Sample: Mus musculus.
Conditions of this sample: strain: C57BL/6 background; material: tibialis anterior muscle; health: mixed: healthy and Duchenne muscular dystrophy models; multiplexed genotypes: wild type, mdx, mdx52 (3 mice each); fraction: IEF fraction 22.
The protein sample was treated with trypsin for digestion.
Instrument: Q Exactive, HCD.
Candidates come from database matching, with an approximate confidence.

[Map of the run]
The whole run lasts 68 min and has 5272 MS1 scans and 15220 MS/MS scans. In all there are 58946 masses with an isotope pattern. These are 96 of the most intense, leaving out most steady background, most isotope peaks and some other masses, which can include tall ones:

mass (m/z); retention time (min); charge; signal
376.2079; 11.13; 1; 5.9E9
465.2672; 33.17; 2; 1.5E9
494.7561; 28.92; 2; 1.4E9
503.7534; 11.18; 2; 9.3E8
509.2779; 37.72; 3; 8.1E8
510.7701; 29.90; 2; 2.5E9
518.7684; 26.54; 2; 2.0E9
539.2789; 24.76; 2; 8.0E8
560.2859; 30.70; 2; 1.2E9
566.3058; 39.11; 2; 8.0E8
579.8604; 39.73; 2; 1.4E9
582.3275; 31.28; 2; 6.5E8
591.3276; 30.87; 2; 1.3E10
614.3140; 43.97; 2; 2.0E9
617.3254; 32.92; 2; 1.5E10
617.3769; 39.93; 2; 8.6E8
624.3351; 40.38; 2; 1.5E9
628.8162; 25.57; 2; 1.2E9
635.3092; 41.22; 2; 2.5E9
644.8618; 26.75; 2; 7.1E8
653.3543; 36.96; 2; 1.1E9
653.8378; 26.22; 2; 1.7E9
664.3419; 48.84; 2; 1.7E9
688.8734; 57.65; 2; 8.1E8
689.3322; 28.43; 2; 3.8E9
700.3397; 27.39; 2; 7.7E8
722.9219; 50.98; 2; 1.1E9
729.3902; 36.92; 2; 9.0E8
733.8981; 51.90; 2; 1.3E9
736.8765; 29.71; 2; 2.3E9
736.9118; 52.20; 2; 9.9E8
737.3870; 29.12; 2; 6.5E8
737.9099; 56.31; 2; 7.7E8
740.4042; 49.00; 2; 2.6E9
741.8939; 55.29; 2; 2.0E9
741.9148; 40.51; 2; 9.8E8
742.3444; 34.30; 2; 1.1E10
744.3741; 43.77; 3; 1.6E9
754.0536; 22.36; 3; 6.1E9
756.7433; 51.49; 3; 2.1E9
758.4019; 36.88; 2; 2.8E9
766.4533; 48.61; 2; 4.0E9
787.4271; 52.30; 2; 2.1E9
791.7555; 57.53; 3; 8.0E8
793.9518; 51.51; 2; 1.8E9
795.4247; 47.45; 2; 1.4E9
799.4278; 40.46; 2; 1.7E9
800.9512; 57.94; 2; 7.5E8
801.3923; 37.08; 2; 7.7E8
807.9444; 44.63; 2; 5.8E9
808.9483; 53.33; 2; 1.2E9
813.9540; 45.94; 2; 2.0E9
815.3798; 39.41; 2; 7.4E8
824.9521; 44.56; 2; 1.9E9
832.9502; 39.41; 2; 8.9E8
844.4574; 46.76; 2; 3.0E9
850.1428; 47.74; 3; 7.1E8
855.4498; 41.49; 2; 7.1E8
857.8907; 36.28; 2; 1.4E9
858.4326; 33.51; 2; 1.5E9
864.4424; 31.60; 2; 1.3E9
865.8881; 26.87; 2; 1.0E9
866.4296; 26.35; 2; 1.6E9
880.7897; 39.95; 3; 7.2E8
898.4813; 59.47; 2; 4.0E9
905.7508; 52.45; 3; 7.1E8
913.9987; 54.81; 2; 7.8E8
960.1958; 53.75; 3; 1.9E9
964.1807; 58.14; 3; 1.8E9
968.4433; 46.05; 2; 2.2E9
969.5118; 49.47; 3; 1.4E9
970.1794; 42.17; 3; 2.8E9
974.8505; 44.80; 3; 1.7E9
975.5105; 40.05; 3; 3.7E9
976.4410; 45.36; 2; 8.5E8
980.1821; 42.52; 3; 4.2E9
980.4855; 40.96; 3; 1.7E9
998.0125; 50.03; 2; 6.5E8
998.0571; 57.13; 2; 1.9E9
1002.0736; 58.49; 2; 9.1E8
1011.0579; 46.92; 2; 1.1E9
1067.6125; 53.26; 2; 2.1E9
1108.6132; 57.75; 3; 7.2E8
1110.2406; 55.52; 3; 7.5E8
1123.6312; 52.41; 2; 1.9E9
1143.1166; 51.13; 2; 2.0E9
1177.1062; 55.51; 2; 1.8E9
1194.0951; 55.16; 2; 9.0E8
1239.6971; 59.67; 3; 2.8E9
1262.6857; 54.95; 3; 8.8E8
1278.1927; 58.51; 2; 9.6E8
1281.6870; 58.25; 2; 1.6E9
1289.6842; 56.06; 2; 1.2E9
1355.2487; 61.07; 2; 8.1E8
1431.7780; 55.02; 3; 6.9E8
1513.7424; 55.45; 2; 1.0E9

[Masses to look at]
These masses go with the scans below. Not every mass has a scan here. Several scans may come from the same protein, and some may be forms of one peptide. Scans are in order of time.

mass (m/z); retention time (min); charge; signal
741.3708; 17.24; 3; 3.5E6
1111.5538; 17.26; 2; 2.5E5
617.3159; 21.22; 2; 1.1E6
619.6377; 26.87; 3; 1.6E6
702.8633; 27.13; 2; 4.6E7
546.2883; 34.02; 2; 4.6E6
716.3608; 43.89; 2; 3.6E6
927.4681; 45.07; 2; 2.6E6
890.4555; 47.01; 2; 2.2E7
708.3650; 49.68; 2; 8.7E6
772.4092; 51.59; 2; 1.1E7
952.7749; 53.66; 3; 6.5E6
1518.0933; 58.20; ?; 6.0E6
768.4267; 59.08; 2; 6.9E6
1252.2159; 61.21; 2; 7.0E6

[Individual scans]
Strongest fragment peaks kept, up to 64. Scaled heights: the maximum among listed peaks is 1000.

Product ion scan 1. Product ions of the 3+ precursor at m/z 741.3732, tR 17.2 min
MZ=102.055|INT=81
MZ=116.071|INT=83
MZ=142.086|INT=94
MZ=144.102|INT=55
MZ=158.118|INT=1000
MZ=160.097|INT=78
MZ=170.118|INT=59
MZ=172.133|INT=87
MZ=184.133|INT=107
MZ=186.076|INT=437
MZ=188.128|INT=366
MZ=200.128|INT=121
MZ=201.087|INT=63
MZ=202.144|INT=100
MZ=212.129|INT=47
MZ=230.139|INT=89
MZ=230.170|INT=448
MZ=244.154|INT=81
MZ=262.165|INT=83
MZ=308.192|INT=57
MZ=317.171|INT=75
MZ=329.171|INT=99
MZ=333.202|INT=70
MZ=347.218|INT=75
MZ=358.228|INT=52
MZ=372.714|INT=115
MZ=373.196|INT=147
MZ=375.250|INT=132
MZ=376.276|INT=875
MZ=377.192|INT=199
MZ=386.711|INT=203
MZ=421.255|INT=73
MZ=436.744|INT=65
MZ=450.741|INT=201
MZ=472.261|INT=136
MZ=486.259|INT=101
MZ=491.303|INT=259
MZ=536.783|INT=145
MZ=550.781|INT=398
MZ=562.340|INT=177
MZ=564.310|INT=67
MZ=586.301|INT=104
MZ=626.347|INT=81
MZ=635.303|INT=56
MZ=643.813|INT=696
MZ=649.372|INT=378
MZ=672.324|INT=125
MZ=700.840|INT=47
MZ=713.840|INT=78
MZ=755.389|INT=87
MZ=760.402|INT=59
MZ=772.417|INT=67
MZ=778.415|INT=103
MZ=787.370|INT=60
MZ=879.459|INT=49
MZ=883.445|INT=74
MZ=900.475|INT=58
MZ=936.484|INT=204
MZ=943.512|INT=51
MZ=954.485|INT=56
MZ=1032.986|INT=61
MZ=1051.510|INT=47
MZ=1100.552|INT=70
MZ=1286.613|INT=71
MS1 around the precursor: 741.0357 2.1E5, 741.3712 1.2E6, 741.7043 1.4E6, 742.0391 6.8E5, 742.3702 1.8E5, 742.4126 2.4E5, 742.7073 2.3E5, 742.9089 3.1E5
Assigned peaks: 376.276 -> y1; 491.303 -> y2; 562.340 -> y3; 649.372 -> y4; 778.415 -> y5; 879.459 -> y6; 936.484 -> y7; 1051.510 -> y8; 358.228 -> b1; 772.417 -> b4; 386.711 -> b4++; 900.475 -> b5; 450.741 -> b5++; 486.259 -> b6++; 1100.552 -> b7; 550.781 -> b7++; 586.301 -> b8++; 1286.613 -> b9; 643.813 -> b9++; 672.324 -> b10++; 787.370 -> b12++; 760.402 -> y5-H2O; 626.347 -> b3-NH3; 755.389 -> b4-NH3; 883.445 -> b5-NH3; 954.485 -> b6-NH3; 635.303 -> b9-NH3++; 713.840 -> b11-H2O++; 201.087 -> internal-AE; 102.055 -> imm. E; 230.170 -> cleaved tag
Assignment: (tmt)-QREEQAEADGTESADK(tmt)
Conf.: almost certain, 99%

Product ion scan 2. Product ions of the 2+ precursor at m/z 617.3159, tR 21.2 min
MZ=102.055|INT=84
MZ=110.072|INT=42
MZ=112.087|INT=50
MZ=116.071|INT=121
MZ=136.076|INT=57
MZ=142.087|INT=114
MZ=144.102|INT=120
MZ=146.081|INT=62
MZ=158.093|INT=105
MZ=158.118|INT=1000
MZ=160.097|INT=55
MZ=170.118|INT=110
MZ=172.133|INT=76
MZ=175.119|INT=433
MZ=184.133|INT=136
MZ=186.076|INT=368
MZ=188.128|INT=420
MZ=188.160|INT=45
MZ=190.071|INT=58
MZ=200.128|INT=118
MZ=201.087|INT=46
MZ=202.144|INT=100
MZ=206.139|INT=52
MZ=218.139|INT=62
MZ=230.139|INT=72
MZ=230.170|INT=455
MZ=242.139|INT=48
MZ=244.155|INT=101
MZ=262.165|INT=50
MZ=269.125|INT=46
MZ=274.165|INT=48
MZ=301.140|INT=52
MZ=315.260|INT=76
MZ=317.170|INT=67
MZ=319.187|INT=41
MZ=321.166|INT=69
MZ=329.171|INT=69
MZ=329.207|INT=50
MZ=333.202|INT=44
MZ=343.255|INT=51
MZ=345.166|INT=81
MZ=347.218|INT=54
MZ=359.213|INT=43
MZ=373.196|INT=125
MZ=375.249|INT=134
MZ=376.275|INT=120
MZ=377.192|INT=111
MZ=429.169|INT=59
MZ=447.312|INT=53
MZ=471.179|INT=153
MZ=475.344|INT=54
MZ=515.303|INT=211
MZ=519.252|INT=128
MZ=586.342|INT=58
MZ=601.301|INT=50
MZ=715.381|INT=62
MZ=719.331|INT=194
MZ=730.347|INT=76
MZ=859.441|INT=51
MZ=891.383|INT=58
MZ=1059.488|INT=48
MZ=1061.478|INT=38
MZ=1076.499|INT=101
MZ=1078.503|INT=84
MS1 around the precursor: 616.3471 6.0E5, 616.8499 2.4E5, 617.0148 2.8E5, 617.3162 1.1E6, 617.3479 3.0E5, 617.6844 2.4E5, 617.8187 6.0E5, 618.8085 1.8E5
Assigned peaks: 175.119 -> y1; 519.252 -> y5; 719.331 -> y7; 891.383 -> y9; 343.255 -> b1; 515.303 -> b3; 586.342 -> b4; 715.381 -> b5; 859.441 -> b7; 158.093 -> y1-NH3; 315.260 -> a1; 102.055 -> imm. E; 112.087 -> imm. R-NH3; 230.170 -> cleaved tag
Assignment: (tmt)-IGDAEGSAER
Conf.: almost certain, 99%

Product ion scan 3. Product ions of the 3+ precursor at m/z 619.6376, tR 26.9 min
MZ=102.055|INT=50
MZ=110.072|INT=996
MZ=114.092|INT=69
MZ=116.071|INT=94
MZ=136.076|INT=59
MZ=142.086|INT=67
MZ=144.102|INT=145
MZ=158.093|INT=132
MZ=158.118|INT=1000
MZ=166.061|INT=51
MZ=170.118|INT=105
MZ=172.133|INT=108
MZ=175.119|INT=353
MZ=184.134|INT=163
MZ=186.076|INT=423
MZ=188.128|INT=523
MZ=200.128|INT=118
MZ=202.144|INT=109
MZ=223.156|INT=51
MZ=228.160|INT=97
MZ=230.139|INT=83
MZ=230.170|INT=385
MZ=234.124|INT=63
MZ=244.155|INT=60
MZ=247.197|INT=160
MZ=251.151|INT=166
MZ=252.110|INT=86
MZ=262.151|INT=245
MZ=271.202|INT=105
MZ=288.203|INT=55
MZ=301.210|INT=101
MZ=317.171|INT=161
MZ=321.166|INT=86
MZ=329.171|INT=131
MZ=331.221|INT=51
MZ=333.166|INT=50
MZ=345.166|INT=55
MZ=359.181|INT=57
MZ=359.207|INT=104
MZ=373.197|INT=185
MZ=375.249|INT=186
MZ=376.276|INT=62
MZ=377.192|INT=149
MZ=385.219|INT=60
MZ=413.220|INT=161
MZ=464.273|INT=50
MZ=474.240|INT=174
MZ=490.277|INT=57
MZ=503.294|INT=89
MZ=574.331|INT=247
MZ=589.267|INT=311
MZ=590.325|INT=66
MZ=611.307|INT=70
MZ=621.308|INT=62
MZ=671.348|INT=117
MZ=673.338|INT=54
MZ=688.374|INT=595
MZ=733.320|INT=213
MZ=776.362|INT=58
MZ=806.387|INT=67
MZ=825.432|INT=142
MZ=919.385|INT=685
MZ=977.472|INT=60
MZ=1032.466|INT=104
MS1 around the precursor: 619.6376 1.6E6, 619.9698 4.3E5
Assigned peaks: 175.119 -> y1; 288.203 -> y2; 503.294 -> y4; 574.331 -> y5; 688.374 -> y6; 825.432 -> y7; 413.220 -> y7++; 474.240 -> b2; 589.267 -> b3; 733.320 -> b5; 919.385 -> b7; 1032.466 -> b8; 158.093 -> y1-NH3; 385.219 -> y3-NH3; 671.348 -> y6-NH3; 331.221 -> a1; 223.156 -> internal-LH-CO; 251.151 -> internal-LH; 252.110 -> internal-HN; 102.055 -> imm. E; 110.072 -> imm. H; 230.170 -> cleaved tag
Assignment: (tmt)-EDDSGADLHNATNLR
Conf.: almost certain, 99%

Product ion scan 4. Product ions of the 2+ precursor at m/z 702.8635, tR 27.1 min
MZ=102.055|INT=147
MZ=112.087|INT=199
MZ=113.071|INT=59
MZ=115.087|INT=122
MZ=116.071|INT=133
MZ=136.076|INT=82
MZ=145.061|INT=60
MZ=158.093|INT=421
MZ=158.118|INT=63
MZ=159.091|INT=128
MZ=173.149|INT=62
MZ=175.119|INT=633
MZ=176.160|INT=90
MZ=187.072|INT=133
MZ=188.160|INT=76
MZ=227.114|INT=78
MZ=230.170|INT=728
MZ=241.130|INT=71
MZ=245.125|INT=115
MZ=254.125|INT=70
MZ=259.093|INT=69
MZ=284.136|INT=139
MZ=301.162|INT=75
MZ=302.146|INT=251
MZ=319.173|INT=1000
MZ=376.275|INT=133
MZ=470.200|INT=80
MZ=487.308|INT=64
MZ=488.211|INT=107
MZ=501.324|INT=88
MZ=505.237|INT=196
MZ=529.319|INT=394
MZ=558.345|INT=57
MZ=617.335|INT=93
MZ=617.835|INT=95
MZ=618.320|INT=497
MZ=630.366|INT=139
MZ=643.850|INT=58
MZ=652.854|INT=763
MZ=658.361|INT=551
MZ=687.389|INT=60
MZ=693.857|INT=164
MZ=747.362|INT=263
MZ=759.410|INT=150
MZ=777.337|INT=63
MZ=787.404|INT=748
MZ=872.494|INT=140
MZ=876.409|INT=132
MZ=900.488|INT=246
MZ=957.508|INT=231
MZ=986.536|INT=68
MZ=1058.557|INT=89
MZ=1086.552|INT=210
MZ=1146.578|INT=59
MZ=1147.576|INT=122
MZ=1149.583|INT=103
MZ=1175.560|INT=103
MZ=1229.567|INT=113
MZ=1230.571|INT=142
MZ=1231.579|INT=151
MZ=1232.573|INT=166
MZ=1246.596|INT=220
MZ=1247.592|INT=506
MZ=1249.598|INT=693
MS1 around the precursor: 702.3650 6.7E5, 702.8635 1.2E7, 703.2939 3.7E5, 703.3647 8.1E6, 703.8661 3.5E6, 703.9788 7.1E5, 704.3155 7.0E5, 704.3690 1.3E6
Assigned peaks: 175.119 -> y1; 319.173 -> y3; 505.237 -> y5; 618.320 -> y6; 747.362 -> y7; 876.409 -> y8; 529.319 -> b2; 658.361 -> b3; 787.404 -> b4; 900.488 -> b5; 957.508 -> b6; 1086.552 -> b7; 158.093 -> y1-NH3; 245.125 -> y2-NH3; 301.162 -> y3-H2O; 302.146 -> y3-NH3; 488.211 -> y5-NH3; 501.324 -> a2; 630.366 -> a3; 759.410 -> a4; 872.494 -> a5; 1058.557 -> a7; 693.857 -> p-H2O++; 145.061 -> internal-GS; 187.072 -> internal-GE; 259.093 -> internal-EE; 102.055 -> imm. E; 112.087 -> imm. R-NH3; 230.170 -> cleaved tag
Assignment: (tmt)-AK(succ)EELGEGSR
Conf.: highly likely, 90%

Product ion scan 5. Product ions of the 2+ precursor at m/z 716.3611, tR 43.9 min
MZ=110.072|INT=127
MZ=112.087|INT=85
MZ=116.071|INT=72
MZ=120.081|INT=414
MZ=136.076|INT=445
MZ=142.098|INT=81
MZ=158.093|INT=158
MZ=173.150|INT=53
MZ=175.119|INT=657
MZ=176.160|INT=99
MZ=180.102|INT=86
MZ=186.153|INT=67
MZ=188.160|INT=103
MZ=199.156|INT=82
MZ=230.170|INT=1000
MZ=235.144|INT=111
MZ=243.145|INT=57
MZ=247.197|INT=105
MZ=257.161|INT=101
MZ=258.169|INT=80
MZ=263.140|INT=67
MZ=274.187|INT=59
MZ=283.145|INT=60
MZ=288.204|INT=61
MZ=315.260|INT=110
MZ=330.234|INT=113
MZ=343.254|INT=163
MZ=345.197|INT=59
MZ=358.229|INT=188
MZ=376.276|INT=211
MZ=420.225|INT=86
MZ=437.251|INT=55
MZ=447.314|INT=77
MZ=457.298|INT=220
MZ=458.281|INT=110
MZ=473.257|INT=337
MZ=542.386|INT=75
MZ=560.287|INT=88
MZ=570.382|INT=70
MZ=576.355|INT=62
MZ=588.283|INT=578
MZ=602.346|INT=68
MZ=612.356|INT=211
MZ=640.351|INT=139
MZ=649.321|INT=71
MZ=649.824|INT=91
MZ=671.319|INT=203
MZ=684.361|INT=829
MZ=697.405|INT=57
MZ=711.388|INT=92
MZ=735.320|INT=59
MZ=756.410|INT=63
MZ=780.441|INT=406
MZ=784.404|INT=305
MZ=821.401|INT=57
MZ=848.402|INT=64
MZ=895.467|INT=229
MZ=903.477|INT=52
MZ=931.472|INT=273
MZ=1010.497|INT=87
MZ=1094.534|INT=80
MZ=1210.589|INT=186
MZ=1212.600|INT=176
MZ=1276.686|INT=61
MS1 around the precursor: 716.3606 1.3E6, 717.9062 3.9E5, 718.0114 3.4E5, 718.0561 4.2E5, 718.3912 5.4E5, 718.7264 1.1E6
Assigned peaks: 175.119 -> y1; 274.187 -> y2; 437.251 -> y3; 697.405 -> y5; 358.229 -> b1; 473.257 -> b2; 588.283 -> b3; 735.320 -> b4; 848.402 -> b5; 158.093 -> y1-NH3; 257.161 -> y2-NH3; 420.225 -> y3-NH3; 780.441 -> y6-CH4SO; 895.467 -> y7-CH4SO; 1010.497 -> y8-CH4SO; 671.319 -> b4-CH4SO; 784.404 -> b5-CH4SO; 931.472 -> b6-CH4SO; 1094.534 -> b7-CH4SO; 330.234 -> a1; 560.287 -> a3; 684.361 -> p-CH4SO++; 112.087 -> imm. R-NH3; 120.081 -> imm. F; 136.076 -> imm. Y; 230.170 -> cleaved tag
Assignment: (tmt)-QDDM(ox)LFYVR
Conf.: almost certain, 99%

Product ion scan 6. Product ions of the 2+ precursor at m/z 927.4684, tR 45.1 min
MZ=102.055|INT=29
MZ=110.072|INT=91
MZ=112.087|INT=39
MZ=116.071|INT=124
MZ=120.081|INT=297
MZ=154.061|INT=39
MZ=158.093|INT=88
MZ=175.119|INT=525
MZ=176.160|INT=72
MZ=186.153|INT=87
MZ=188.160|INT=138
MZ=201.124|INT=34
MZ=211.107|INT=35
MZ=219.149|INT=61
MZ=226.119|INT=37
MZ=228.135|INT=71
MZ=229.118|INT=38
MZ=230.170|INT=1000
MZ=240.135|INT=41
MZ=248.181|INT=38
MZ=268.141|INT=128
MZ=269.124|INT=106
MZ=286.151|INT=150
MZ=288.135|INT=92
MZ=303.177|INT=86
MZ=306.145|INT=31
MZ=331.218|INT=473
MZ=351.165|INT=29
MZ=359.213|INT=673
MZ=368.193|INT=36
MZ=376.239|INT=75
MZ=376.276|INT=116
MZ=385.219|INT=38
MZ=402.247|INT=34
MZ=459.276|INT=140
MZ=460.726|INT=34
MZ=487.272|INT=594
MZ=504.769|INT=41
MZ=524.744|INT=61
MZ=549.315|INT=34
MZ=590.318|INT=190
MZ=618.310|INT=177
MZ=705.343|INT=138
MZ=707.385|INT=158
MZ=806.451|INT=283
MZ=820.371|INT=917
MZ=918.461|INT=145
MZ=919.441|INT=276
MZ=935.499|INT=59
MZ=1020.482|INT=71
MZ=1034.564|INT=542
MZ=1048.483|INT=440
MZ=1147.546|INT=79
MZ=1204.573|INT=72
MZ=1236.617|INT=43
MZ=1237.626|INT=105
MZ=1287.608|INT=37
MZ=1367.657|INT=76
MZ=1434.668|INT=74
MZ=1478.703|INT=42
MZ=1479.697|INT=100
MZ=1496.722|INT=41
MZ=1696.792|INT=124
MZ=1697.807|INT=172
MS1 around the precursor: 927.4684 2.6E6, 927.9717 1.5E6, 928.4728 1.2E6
Assigned peaks: 175.119 -> y1; 303.177 -> y2; 402.247 -> y3; 549.315 -> y4; 707.385 -> y6; 806.451 -> y7; 935.499 -> y8; 1034.564 -> y9; 1236.617 -> y11; 1367.657 -> y12; 359.213 -> b1; 487.272 -> b2; 618.310 -> b3; 705.343 -> b4; 820.371 -> b5; 919.441 -> b6; 1048.483 -> b7; 1147.546 -> b8; 1204.573 -> b9; 158.093 -> y1-NH3; 286.151 -> y2-NH3; 385.219 -> y3-NH3; 1478.703 -> y13-NH3; 1287.608 -> b10-H2O; 1434.668 -> b11-H2O; 331.218 -> a1; 459.276 -> a2; 590.318 -> a3; 1020.482 -> a7; 918.461 -> p-H2O++; 201.124 -> internal-VE-CO; 211.107 -> internal-VE-H2O; 228.135 -> internal-VQ; 229.118 -> internal-VE; 288.135 -> internal-GTF-H2O; 306.145 -> internal-GTF; 102.055 -> imm. E; 112.087 -> imm. R-NH3; 120.081 -> imm. F; 230.170 -> cleaved tag
Assignment: (tmt)-EQMSDVEVGTFVQR
Conf.: almost certain, 99%

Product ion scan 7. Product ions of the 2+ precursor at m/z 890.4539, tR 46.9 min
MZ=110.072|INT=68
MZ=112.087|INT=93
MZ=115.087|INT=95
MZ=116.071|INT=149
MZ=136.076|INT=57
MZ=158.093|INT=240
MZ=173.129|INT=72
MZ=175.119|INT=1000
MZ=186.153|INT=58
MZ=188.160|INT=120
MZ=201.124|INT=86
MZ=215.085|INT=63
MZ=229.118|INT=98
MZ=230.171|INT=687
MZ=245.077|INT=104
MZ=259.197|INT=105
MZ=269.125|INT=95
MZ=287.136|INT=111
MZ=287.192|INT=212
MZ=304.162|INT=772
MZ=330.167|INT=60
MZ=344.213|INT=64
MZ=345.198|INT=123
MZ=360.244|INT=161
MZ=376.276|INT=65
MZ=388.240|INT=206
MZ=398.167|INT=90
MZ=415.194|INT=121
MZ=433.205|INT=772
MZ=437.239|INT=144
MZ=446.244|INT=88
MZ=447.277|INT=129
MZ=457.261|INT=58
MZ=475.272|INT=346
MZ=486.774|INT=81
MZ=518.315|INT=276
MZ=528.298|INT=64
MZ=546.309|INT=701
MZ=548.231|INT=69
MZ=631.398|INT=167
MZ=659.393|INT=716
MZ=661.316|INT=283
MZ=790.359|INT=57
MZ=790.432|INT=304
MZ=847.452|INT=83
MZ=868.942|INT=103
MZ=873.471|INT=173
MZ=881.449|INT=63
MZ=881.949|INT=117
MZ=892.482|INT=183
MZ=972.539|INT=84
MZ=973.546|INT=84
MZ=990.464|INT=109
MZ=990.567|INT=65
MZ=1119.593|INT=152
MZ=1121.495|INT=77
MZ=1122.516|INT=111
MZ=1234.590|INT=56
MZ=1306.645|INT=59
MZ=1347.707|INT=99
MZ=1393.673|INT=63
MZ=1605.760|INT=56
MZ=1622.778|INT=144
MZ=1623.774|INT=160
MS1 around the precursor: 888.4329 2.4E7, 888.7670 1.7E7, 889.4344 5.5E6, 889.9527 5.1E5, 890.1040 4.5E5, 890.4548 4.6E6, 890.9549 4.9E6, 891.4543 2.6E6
Assigned peaks: 175.119 -> y1; 304.162 -> y2; 433.205 -> y3; 548.231 -> y4; 661.316 -> y5; 790.359 -> y6; 1234.590 -> y10; 287.192 -> b1; 388.240 -> b2; 475.272 -> b3; 546.309 -> b4; 659.393 -> b5; 790.432 -> b6; 1119.593 -> b9; 1347.707 -> b11; 158.093 -> y1-NH3; 287.136 -> y2-NH3; 415.194 -> y3-H2O; 457.261 -> b3-H2O; 528.298 -> b4-H2O; 873.471 -> b7-H2O; 972.539 -> b8-H2O; 259.197 -> a1; 360.244 -> a2; 447.277 -> a3; 518.315 -> a4; 631.398 -> a5; 881.449 -> p-H2O++; 881.949 -> p-NH3++; 173.129 -> internal-TV-CO; 201.124 -> internal-TV; 229.118 -> internal-VE; 245.077 -> internal-DE; 330.167 -> internal-TVE; 112.087 -> imm. R-NH3; 230.171 -> cleaved tag; 973.546 -> b8-H2O iso1
Assignment: (tmt)-GTSALMTVELDEER
Conf.: almost certain, 99%

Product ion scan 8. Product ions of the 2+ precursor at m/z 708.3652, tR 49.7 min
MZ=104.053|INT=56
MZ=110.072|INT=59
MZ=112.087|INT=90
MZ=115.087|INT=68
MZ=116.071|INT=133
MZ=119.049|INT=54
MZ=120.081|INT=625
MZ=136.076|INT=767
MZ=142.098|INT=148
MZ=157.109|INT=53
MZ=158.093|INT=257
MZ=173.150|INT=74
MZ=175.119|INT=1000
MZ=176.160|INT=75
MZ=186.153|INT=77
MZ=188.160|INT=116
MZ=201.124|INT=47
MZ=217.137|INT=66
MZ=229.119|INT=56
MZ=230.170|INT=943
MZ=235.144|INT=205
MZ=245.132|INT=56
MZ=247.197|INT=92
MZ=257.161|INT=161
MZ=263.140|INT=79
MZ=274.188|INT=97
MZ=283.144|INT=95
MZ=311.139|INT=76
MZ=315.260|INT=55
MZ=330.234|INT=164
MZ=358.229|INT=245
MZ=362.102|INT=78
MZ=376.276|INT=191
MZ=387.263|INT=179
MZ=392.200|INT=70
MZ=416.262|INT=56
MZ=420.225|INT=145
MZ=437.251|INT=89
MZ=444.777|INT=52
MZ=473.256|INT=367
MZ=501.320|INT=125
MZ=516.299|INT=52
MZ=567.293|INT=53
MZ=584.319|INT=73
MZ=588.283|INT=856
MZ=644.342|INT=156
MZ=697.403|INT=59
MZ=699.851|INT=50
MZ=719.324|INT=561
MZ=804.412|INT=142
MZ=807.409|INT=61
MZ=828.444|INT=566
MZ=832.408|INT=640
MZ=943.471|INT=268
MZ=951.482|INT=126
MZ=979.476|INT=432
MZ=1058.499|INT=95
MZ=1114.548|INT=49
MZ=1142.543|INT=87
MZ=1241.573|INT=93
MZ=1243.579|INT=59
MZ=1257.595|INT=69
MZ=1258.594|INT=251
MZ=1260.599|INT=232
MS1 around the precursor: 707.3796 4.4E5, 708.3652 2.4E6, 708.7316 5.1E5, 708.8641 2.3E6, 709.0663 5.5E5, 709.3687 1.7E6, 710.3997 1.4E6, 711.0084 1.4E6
Compared with scan 5, the neutral mass is about 15.99 Da lighter. The peaks in common include that scan's b1, b2, b3, y1, y2, y3 and y5. Moved by the same mass: scan 5's b4 to 719.324, b5 to 832.408.
Assigned peaks: 175.119 -> y1; 274.188 -> y2; 437.251 -> y3; 584.319 -> y4; 697.403 -> y5; 828.444 -> y6; 943.471 -> y7; 1058.499 -> y8; 358.229 -> b1; 473.256 -> b2; 588.283 -> b3; 719.324 -> b4; 832.408 -> b5; 979.476 -> b6; 1142.543 -> b7; 157.109 -> y1-H2O; 158.093 -> y1-NH3; 257.161 -> y2-NH3; 420.225 -> y3-NH3; 567.293 -> y4-NH3; 330.234 -> a1; 804.412 -> a5; 951.482 -> a6; 1114.548 -> a7; 699.851 -> p-NH3++; 217.137 -> internal-ML-CO; 235.144 -> internal-YV-CO; 245.132 -> internal-ML; 263.140 -> internal-YV; 283.144 -> internal-FY-CO; 311.139 -> internal-FY; 362.102 -> internal-DDM; 392.200 -> internal-MLF; 104.053 -> imm. M; 112.087 -> imm. R-NH3; 120.081 -> imm. F; 136.076 -> imm. Y; 230.170 -> cleaved tag
Assignment: (tmt)-QDDMLFYVR
Conf.: almost certain, 99%

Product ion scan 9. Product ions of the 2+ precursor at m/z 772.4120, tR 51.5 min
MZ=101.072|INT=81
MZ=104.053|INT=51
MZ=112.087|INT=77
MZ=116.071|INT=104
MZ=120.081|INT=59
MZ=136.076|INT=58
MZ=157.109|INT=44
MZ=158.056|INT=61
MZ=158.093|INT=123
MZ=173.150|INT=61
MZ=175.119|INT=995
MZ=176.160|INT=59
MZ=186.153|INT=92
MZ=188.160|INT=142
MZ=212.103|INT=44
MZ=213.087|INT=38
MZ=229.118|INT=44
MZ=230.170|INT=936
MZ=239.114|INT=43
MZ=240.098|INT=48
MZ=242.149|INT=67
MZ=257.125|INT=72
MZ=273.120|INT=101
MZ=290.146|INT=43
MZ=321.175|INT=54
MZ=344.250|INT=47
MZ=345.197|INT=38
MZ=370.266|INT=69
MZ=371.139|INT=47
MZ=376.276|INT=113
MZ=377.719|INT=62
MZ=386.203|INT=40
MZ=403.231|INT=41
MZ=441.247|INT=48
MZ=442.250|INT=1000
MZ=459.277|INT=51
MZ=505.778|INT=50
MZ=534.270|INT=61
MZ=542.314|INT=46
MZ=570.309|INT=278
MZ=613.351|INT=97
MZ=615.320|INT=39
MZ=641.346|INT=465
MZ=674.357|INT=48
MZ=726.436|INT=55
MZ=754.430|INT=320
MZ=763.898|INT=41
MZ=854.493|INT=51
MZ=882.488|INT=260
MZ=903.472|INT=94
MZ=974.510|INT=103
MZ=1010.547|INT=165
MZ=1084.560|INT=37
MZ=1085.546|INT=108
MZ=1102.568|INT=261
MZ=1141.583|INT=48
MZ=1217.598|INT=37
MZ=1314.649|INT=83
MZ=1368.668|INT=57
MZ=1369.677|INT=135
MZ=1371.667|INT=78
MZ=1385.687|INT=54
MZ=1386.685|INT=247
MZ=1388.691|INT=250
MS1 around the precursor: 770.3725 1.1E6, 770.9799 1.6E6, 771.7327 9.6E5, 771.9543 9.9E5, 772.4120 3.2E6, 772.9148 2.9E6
Assigned peaks: 175.119 -> y1; 290.146 -> y2; 403.231 -> y3; 534.270 -> y4; 903.472 -> y7; 974.510 -> y8; 1102.568 -> y9; 1217.598 -> y10; 442.250 -> b2; 570.309 -> b3; 641.346 -> b4; 754.430 -> b5; 882.488 -> b6; 1010.547 -> b7; 1141.583 -> b8; 157.109 -> y1-H2O; 158.093 -> y1-NH3; 273.120 -> y2-NH3; 386.203 -> y3-NH3; 1084.560 -> y9-H2O; 1085.546 -> y9-NH3; 542.314 -> a3; 613.351 -> a4; 726.436 -> a5; 854.493 -> a6; 763.898 -> p-NH3++; 229.118 -> internal-LD; 242.149 -> internal-LQ; 257.125 -> internal-QQ; 441.247 -> internal-QALQ; 101.072 -> imm. Q; 104.053 -> imm. M; 112.087 -> imm. R-NH3; 230.170 -> cleaved tag
Assignment: (tmt)-PDQALQQMLDR
Conf.: almost certain, 99%

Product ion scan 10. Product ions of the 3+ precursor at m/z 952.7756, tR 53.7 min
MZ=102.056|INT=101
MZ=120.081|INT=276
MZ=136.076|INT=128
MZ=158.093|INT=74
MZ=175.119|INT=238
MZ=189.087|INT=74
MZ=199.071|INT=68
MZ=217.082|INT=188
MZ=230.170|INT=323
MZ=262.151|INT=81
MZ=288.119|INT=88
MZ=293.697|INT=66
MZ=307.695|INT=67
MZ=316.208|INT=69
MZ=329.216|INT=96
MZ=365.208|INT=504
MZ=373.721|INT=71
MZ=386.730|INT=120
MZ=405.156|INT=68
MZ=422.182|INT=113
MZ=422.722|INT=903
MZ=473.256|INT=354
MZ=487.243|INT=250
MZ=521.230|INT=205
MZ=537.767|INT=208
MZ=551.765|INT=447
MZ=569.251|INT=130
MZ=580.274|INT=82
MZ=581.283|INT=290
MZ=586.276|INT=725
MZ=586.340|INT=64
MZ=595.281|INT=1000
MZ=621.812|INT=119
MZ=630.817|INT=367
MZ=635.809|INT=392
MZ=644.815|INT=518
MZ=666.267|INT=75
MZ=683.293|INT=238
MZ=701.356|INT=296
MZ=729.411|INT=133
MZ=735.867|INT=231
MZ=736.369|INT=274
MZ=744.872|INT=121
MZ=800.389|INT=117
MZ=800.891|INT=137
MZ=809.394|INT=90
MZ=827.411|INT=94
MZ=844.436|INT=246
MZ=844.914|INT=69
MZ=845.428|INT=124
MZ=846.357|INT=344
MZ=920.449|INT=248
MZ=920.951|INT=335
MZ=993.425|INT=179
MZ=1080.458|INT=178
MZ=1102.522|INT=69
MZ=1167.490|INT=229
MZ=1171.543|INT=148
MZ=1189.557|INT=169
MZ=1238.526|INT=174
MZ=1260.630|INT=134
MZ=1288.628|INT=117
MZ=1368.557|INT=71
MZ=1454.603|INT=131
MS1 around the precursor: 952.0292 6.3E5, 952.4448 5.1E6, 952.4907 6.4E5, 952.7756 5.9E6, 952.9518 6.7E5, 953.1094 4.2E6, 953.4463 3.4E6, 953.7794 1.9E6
Assigned peaks: 175.119 -> y1; 262.151 -> y2; 422.182 -> y3; 569.251 -> y4; 683.293 -> y5; 846.357 -> y6; 993.425 -> y7; 1080.458 -> y8; 1167.490 -> y9; 1238.526 -> y10; 1454.603 -> y12; 307.695 -> b3++; 729.411 -> b4; 365.208 -> b4++; 844.436 -> b5; 422.722 -> b5++; 487.243 -> b6++; 1102.522 -> b7; 551.765 -> b7++; 1189.557 -> b8; 595.281 -> b8++; 1288.628 -> b9; 644.815 -> b9++; 701.356 -> b10++; 744.872 -> b11++; 809.394 -> b12++; 844.914 -> b13++; 158.093 -> y1-NH3; 405.156 -> y3-NH3; 666.267 -> y5-NH3; 827.411 -> b5-NH3; 1171.543 -> b8-H2O; 586.276 -> b8-H2O++; 635.809 -> b9-H2O++; 735.867 -> b11-H2O++; 800.389 -> b12-H2O++; 1260.630 -> a9; 189.087 -> internal-ES-CO; 199.071 -> internal-ES-H2O; 217.082 -> internal-ES; 288.119 -> internal-SEA; 102.056 -> imm. E; 120.081 -> imm. F; 136.076 -> imm. Y; 230.170 -> cleaved tag; 736.369 -> b11-H2O++ iso1; 800.891 -> b12-H2O++ iso1
Assignment: (tmt)-VREDDEESVLSEASSFYNFC(cam)SR selected as M+1
Conf.: almost certain, 99%

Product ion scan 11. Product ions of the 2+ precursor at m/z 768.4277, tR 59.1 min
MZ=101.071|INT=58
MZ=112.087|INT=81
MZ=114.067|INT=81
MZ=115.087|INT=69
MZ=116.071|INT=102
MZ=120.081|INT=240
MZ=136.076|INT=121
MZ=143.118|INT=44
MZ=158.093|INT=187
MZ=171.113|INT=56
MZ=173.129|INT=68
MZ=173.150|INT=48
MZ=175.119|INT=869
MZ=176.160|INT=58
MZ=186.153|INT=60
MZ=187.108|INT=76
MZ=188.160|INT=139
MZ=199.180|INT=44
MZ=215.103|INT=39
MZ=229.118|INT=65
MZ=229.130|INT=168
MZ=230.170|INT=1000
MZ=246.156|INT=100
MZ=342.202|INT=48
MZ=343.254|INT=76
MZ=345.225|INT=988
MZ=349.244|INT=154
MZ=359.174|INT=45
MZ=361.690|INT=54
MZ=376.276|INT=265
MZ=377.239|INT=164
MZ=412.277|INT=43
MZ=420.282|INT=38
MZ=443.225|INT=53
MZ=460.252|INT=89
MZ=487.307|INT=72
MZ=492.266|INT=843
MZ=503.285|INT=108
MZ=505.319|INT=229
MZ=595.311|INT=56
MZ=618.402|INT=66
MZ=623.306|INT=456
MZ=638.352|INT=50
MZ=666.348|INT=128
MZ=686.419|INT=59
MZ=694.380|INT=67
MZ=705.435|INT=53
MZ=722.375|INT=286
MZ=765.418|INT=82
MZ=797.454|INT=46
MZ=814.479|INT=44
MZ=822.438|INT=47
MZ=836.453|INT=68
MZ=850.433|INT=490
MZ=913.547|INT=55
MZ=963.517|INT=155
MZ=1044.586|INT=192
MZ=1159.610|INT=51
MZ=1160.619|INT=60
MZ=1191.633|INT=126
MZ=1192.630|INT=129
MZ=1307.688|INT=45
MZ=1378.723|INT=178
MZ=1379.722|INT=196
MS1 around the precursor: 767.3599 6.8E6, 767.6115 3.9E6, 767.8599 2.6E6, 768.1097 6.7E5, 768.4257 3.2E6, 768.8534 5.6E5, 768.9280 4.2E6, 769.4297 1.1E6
Assigned peaks: 175.119 -> y1; 246.156 -> y2; 345.225 -> y3; 460.252 -> y4; 686.419 -> y6; 814.479 -> y7; 913.547 -> y8; 1044.586 -> y9; 1159.610 -> y10; 377.239 -> b1; 492.266 -> b2; 623.306 -> b3; 722.375 -> b4; 850.433 -> b5; 963.517 -> b6; 1191.633 -> b8; 158.093 -> y1-NH3; 229.130 -> y2-NH3; 443.225 -> y4-NH3; 797.454 -> y7-NH3; 349.244 -> a1; 595.311 -> a3; 694.380 -> a4; 822.438 -> a5; 143.118 -> internal-VA-CO; 171.113 -> internal-VA; 187.108 -> internal-DV-CO; 215.103 -> internal-DV; 229.118 -> internal-ID; 342.202 -> internal-LID; 359.174 -> internal-MVQ; 101.071 -> imm. Q; 112.087 -> imm. R-NH3; 120.081 -> imm. F; 230.170 -> cleaved tag; 1160.619 -> y10 iso1; 1192.630 -> b8 iso1
Assignment: (tmt)-FDMVQLIDVAR
Conf.: almost certain, 99%

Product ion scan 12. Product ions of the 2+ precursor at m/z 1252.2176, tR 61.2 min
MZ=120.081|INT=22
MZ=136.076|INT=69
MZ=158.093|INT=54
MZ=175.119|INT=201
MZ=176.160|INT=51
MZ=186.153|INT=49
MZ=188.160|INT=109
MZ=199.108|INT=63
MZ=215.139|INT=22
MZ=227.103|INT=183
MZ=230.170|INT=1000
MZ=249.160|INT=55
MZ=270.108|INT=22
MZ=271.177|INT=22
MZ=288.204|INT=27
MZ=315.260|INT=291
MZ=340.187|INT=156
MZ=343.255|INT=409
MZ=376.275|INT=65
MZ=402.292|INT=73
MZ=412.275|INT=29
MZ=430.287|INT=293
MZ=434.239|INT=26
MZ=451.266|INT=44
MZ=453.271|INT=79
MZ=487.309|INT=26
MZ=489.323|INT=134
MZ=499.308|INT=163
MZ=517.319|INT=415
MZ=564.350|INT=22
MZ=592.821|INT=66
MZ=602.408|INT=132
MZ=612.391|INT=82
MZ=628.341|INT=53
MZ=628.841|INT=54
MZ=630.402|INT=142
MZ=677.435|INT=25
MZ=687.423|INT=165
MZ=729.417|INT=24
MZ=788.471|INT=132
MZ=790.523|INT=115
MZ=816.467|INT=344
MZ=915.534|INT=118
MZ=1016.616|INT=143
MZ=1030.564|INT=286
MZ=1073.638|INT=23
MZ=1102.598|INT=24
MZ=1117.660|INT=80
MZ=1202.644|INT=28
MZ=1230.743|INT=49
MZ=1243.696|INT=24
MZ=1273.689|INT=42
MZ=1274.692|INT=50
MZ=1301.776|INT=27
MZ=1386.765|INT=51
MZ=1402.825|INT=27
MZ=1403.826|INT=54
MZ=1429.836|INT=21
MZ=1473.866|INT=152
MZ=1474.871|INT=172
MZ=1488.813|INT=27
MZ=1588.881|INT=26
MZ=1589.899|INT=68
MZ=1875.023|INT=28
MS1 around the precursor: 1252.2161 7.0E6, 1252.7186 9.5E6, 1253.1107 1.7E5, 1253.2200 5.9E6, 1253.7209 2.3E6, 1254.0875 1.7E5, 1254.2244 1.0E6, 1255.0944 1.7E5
Assigned peaks: 175.119 -> y1; 288.204 -> y2; 451.266 -> y3; 564.350 -> y4; 677.435 -> y5; 790.523 -> y6; 1016.616 -> y8; 1117.660 -> y9; 1230.743 -> y10; 1301.776 -> y11; 1402.825 -> y12; 1473.866 -> y13; 1588.881 -> y14; 343.255 -> b1; 430.287 -> b2; 517.319 -> b3; 630.402 -> b4; 687.423 -> b5; 816.467 -> b6; 915.534 -> b7; 1030.564 -> b8; 1202.644 -> b10; 1273.689 -> b11; 1386.765 -> b12; 158.093 -> y1-NH3; 271.177 -> y2-NH3; 434.239 -> y3-NH3; 412.275 -> b2-H2O; 499.308 -> b3-H2O; 612.391 -> b4-H2O; 315.260 -> a1; 402.292 -> a2; 489.323 -> a3; 602.408 -> a4; 788.471 -> a6; 1243.696 -> p-NH3++; 199.108 -> internal-TP; 215.139 -> internal-LT; 227.103 -> internal-PE; 340.187 -> internal-PEL; 453.271 -> internal-PELL; 729.417 -> internal-PELLLY; 136.076 -> imm. Y; 230.170 -> cleaved tag; 1274.692 -> b11 iso1; 1474.871 -> y13 iso1
Assignment: (tmt)-LSSLGEVDATALTPELLLYIR
Conf.: almost certain, 99%

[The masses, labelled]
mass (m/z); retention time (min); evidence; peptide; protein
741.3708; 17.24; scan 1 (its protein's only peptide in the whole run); (tmt)-QREEQAEADGTESADK(tmt); Myh7b (rests on one peptide)
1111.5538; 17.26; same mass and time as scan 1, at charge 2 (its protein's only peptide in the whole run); (tmt)-QREEQAEADGTESADK(tmt); Myh7b (rests on one peptide)
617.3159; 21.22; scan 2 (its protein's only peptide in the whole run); (tmt)-IGDAEGSAER; Fbxo40 (rests on one peptide)
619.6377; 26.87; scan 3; (tmt)-EDDSGADLHNATNLR; Uncharacterized protein KIAA0930 homolog (Q3UE31)
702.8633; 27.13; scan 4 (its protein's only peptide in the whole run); (tmt)-AK(succ)EELGEGSR; Tmem38a (rests on one peptide)
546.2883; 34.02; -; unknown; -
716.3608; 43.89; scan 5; (tmt)-QDDM(ox)LFYVR; Uncharacterized protein KIAA0930 homolog (Q3UE31)
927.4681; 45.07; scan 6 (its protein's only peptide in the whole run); (tmt)-EQMSDVEVGTFVQR; Echdc2 (rests on one peptide)
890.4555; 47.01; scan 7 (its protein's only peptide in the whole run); (tmt)-GTSALMTVELDEER; Svil (rests on one peptide)
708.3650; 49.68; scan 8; (tmt)-QDDMLFYVR; Uncharacterized protein KIAA0930 homolog (Q3UE31)
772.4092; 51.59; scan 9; (tmt)-PDQALQQMLDR; Marchf5
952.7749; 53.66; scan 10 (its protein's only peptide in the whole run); (tmt)-VREDDEESVLSEASSFYNFC(cam)SR selected as M+1; Styxl2 (rests on one peptide)
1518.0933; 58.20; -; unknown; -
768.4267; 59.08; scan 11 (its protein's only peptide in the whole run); (tmt)-FDMVQLIDVAR; Araf (rests on one peptide)
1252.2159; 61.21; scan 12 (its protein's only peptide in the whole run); (tmt)-LSSLGEVDATALTPELLLYIR; Scfd2 (rests on one peptide)

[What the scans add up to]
- Scans 3, 5 and 8: 2 peptides of Uncharacterized protein KIAA0930 homolog (Q3UE31). These scans cover residues 48-56 and 334-348 of its 404 residues.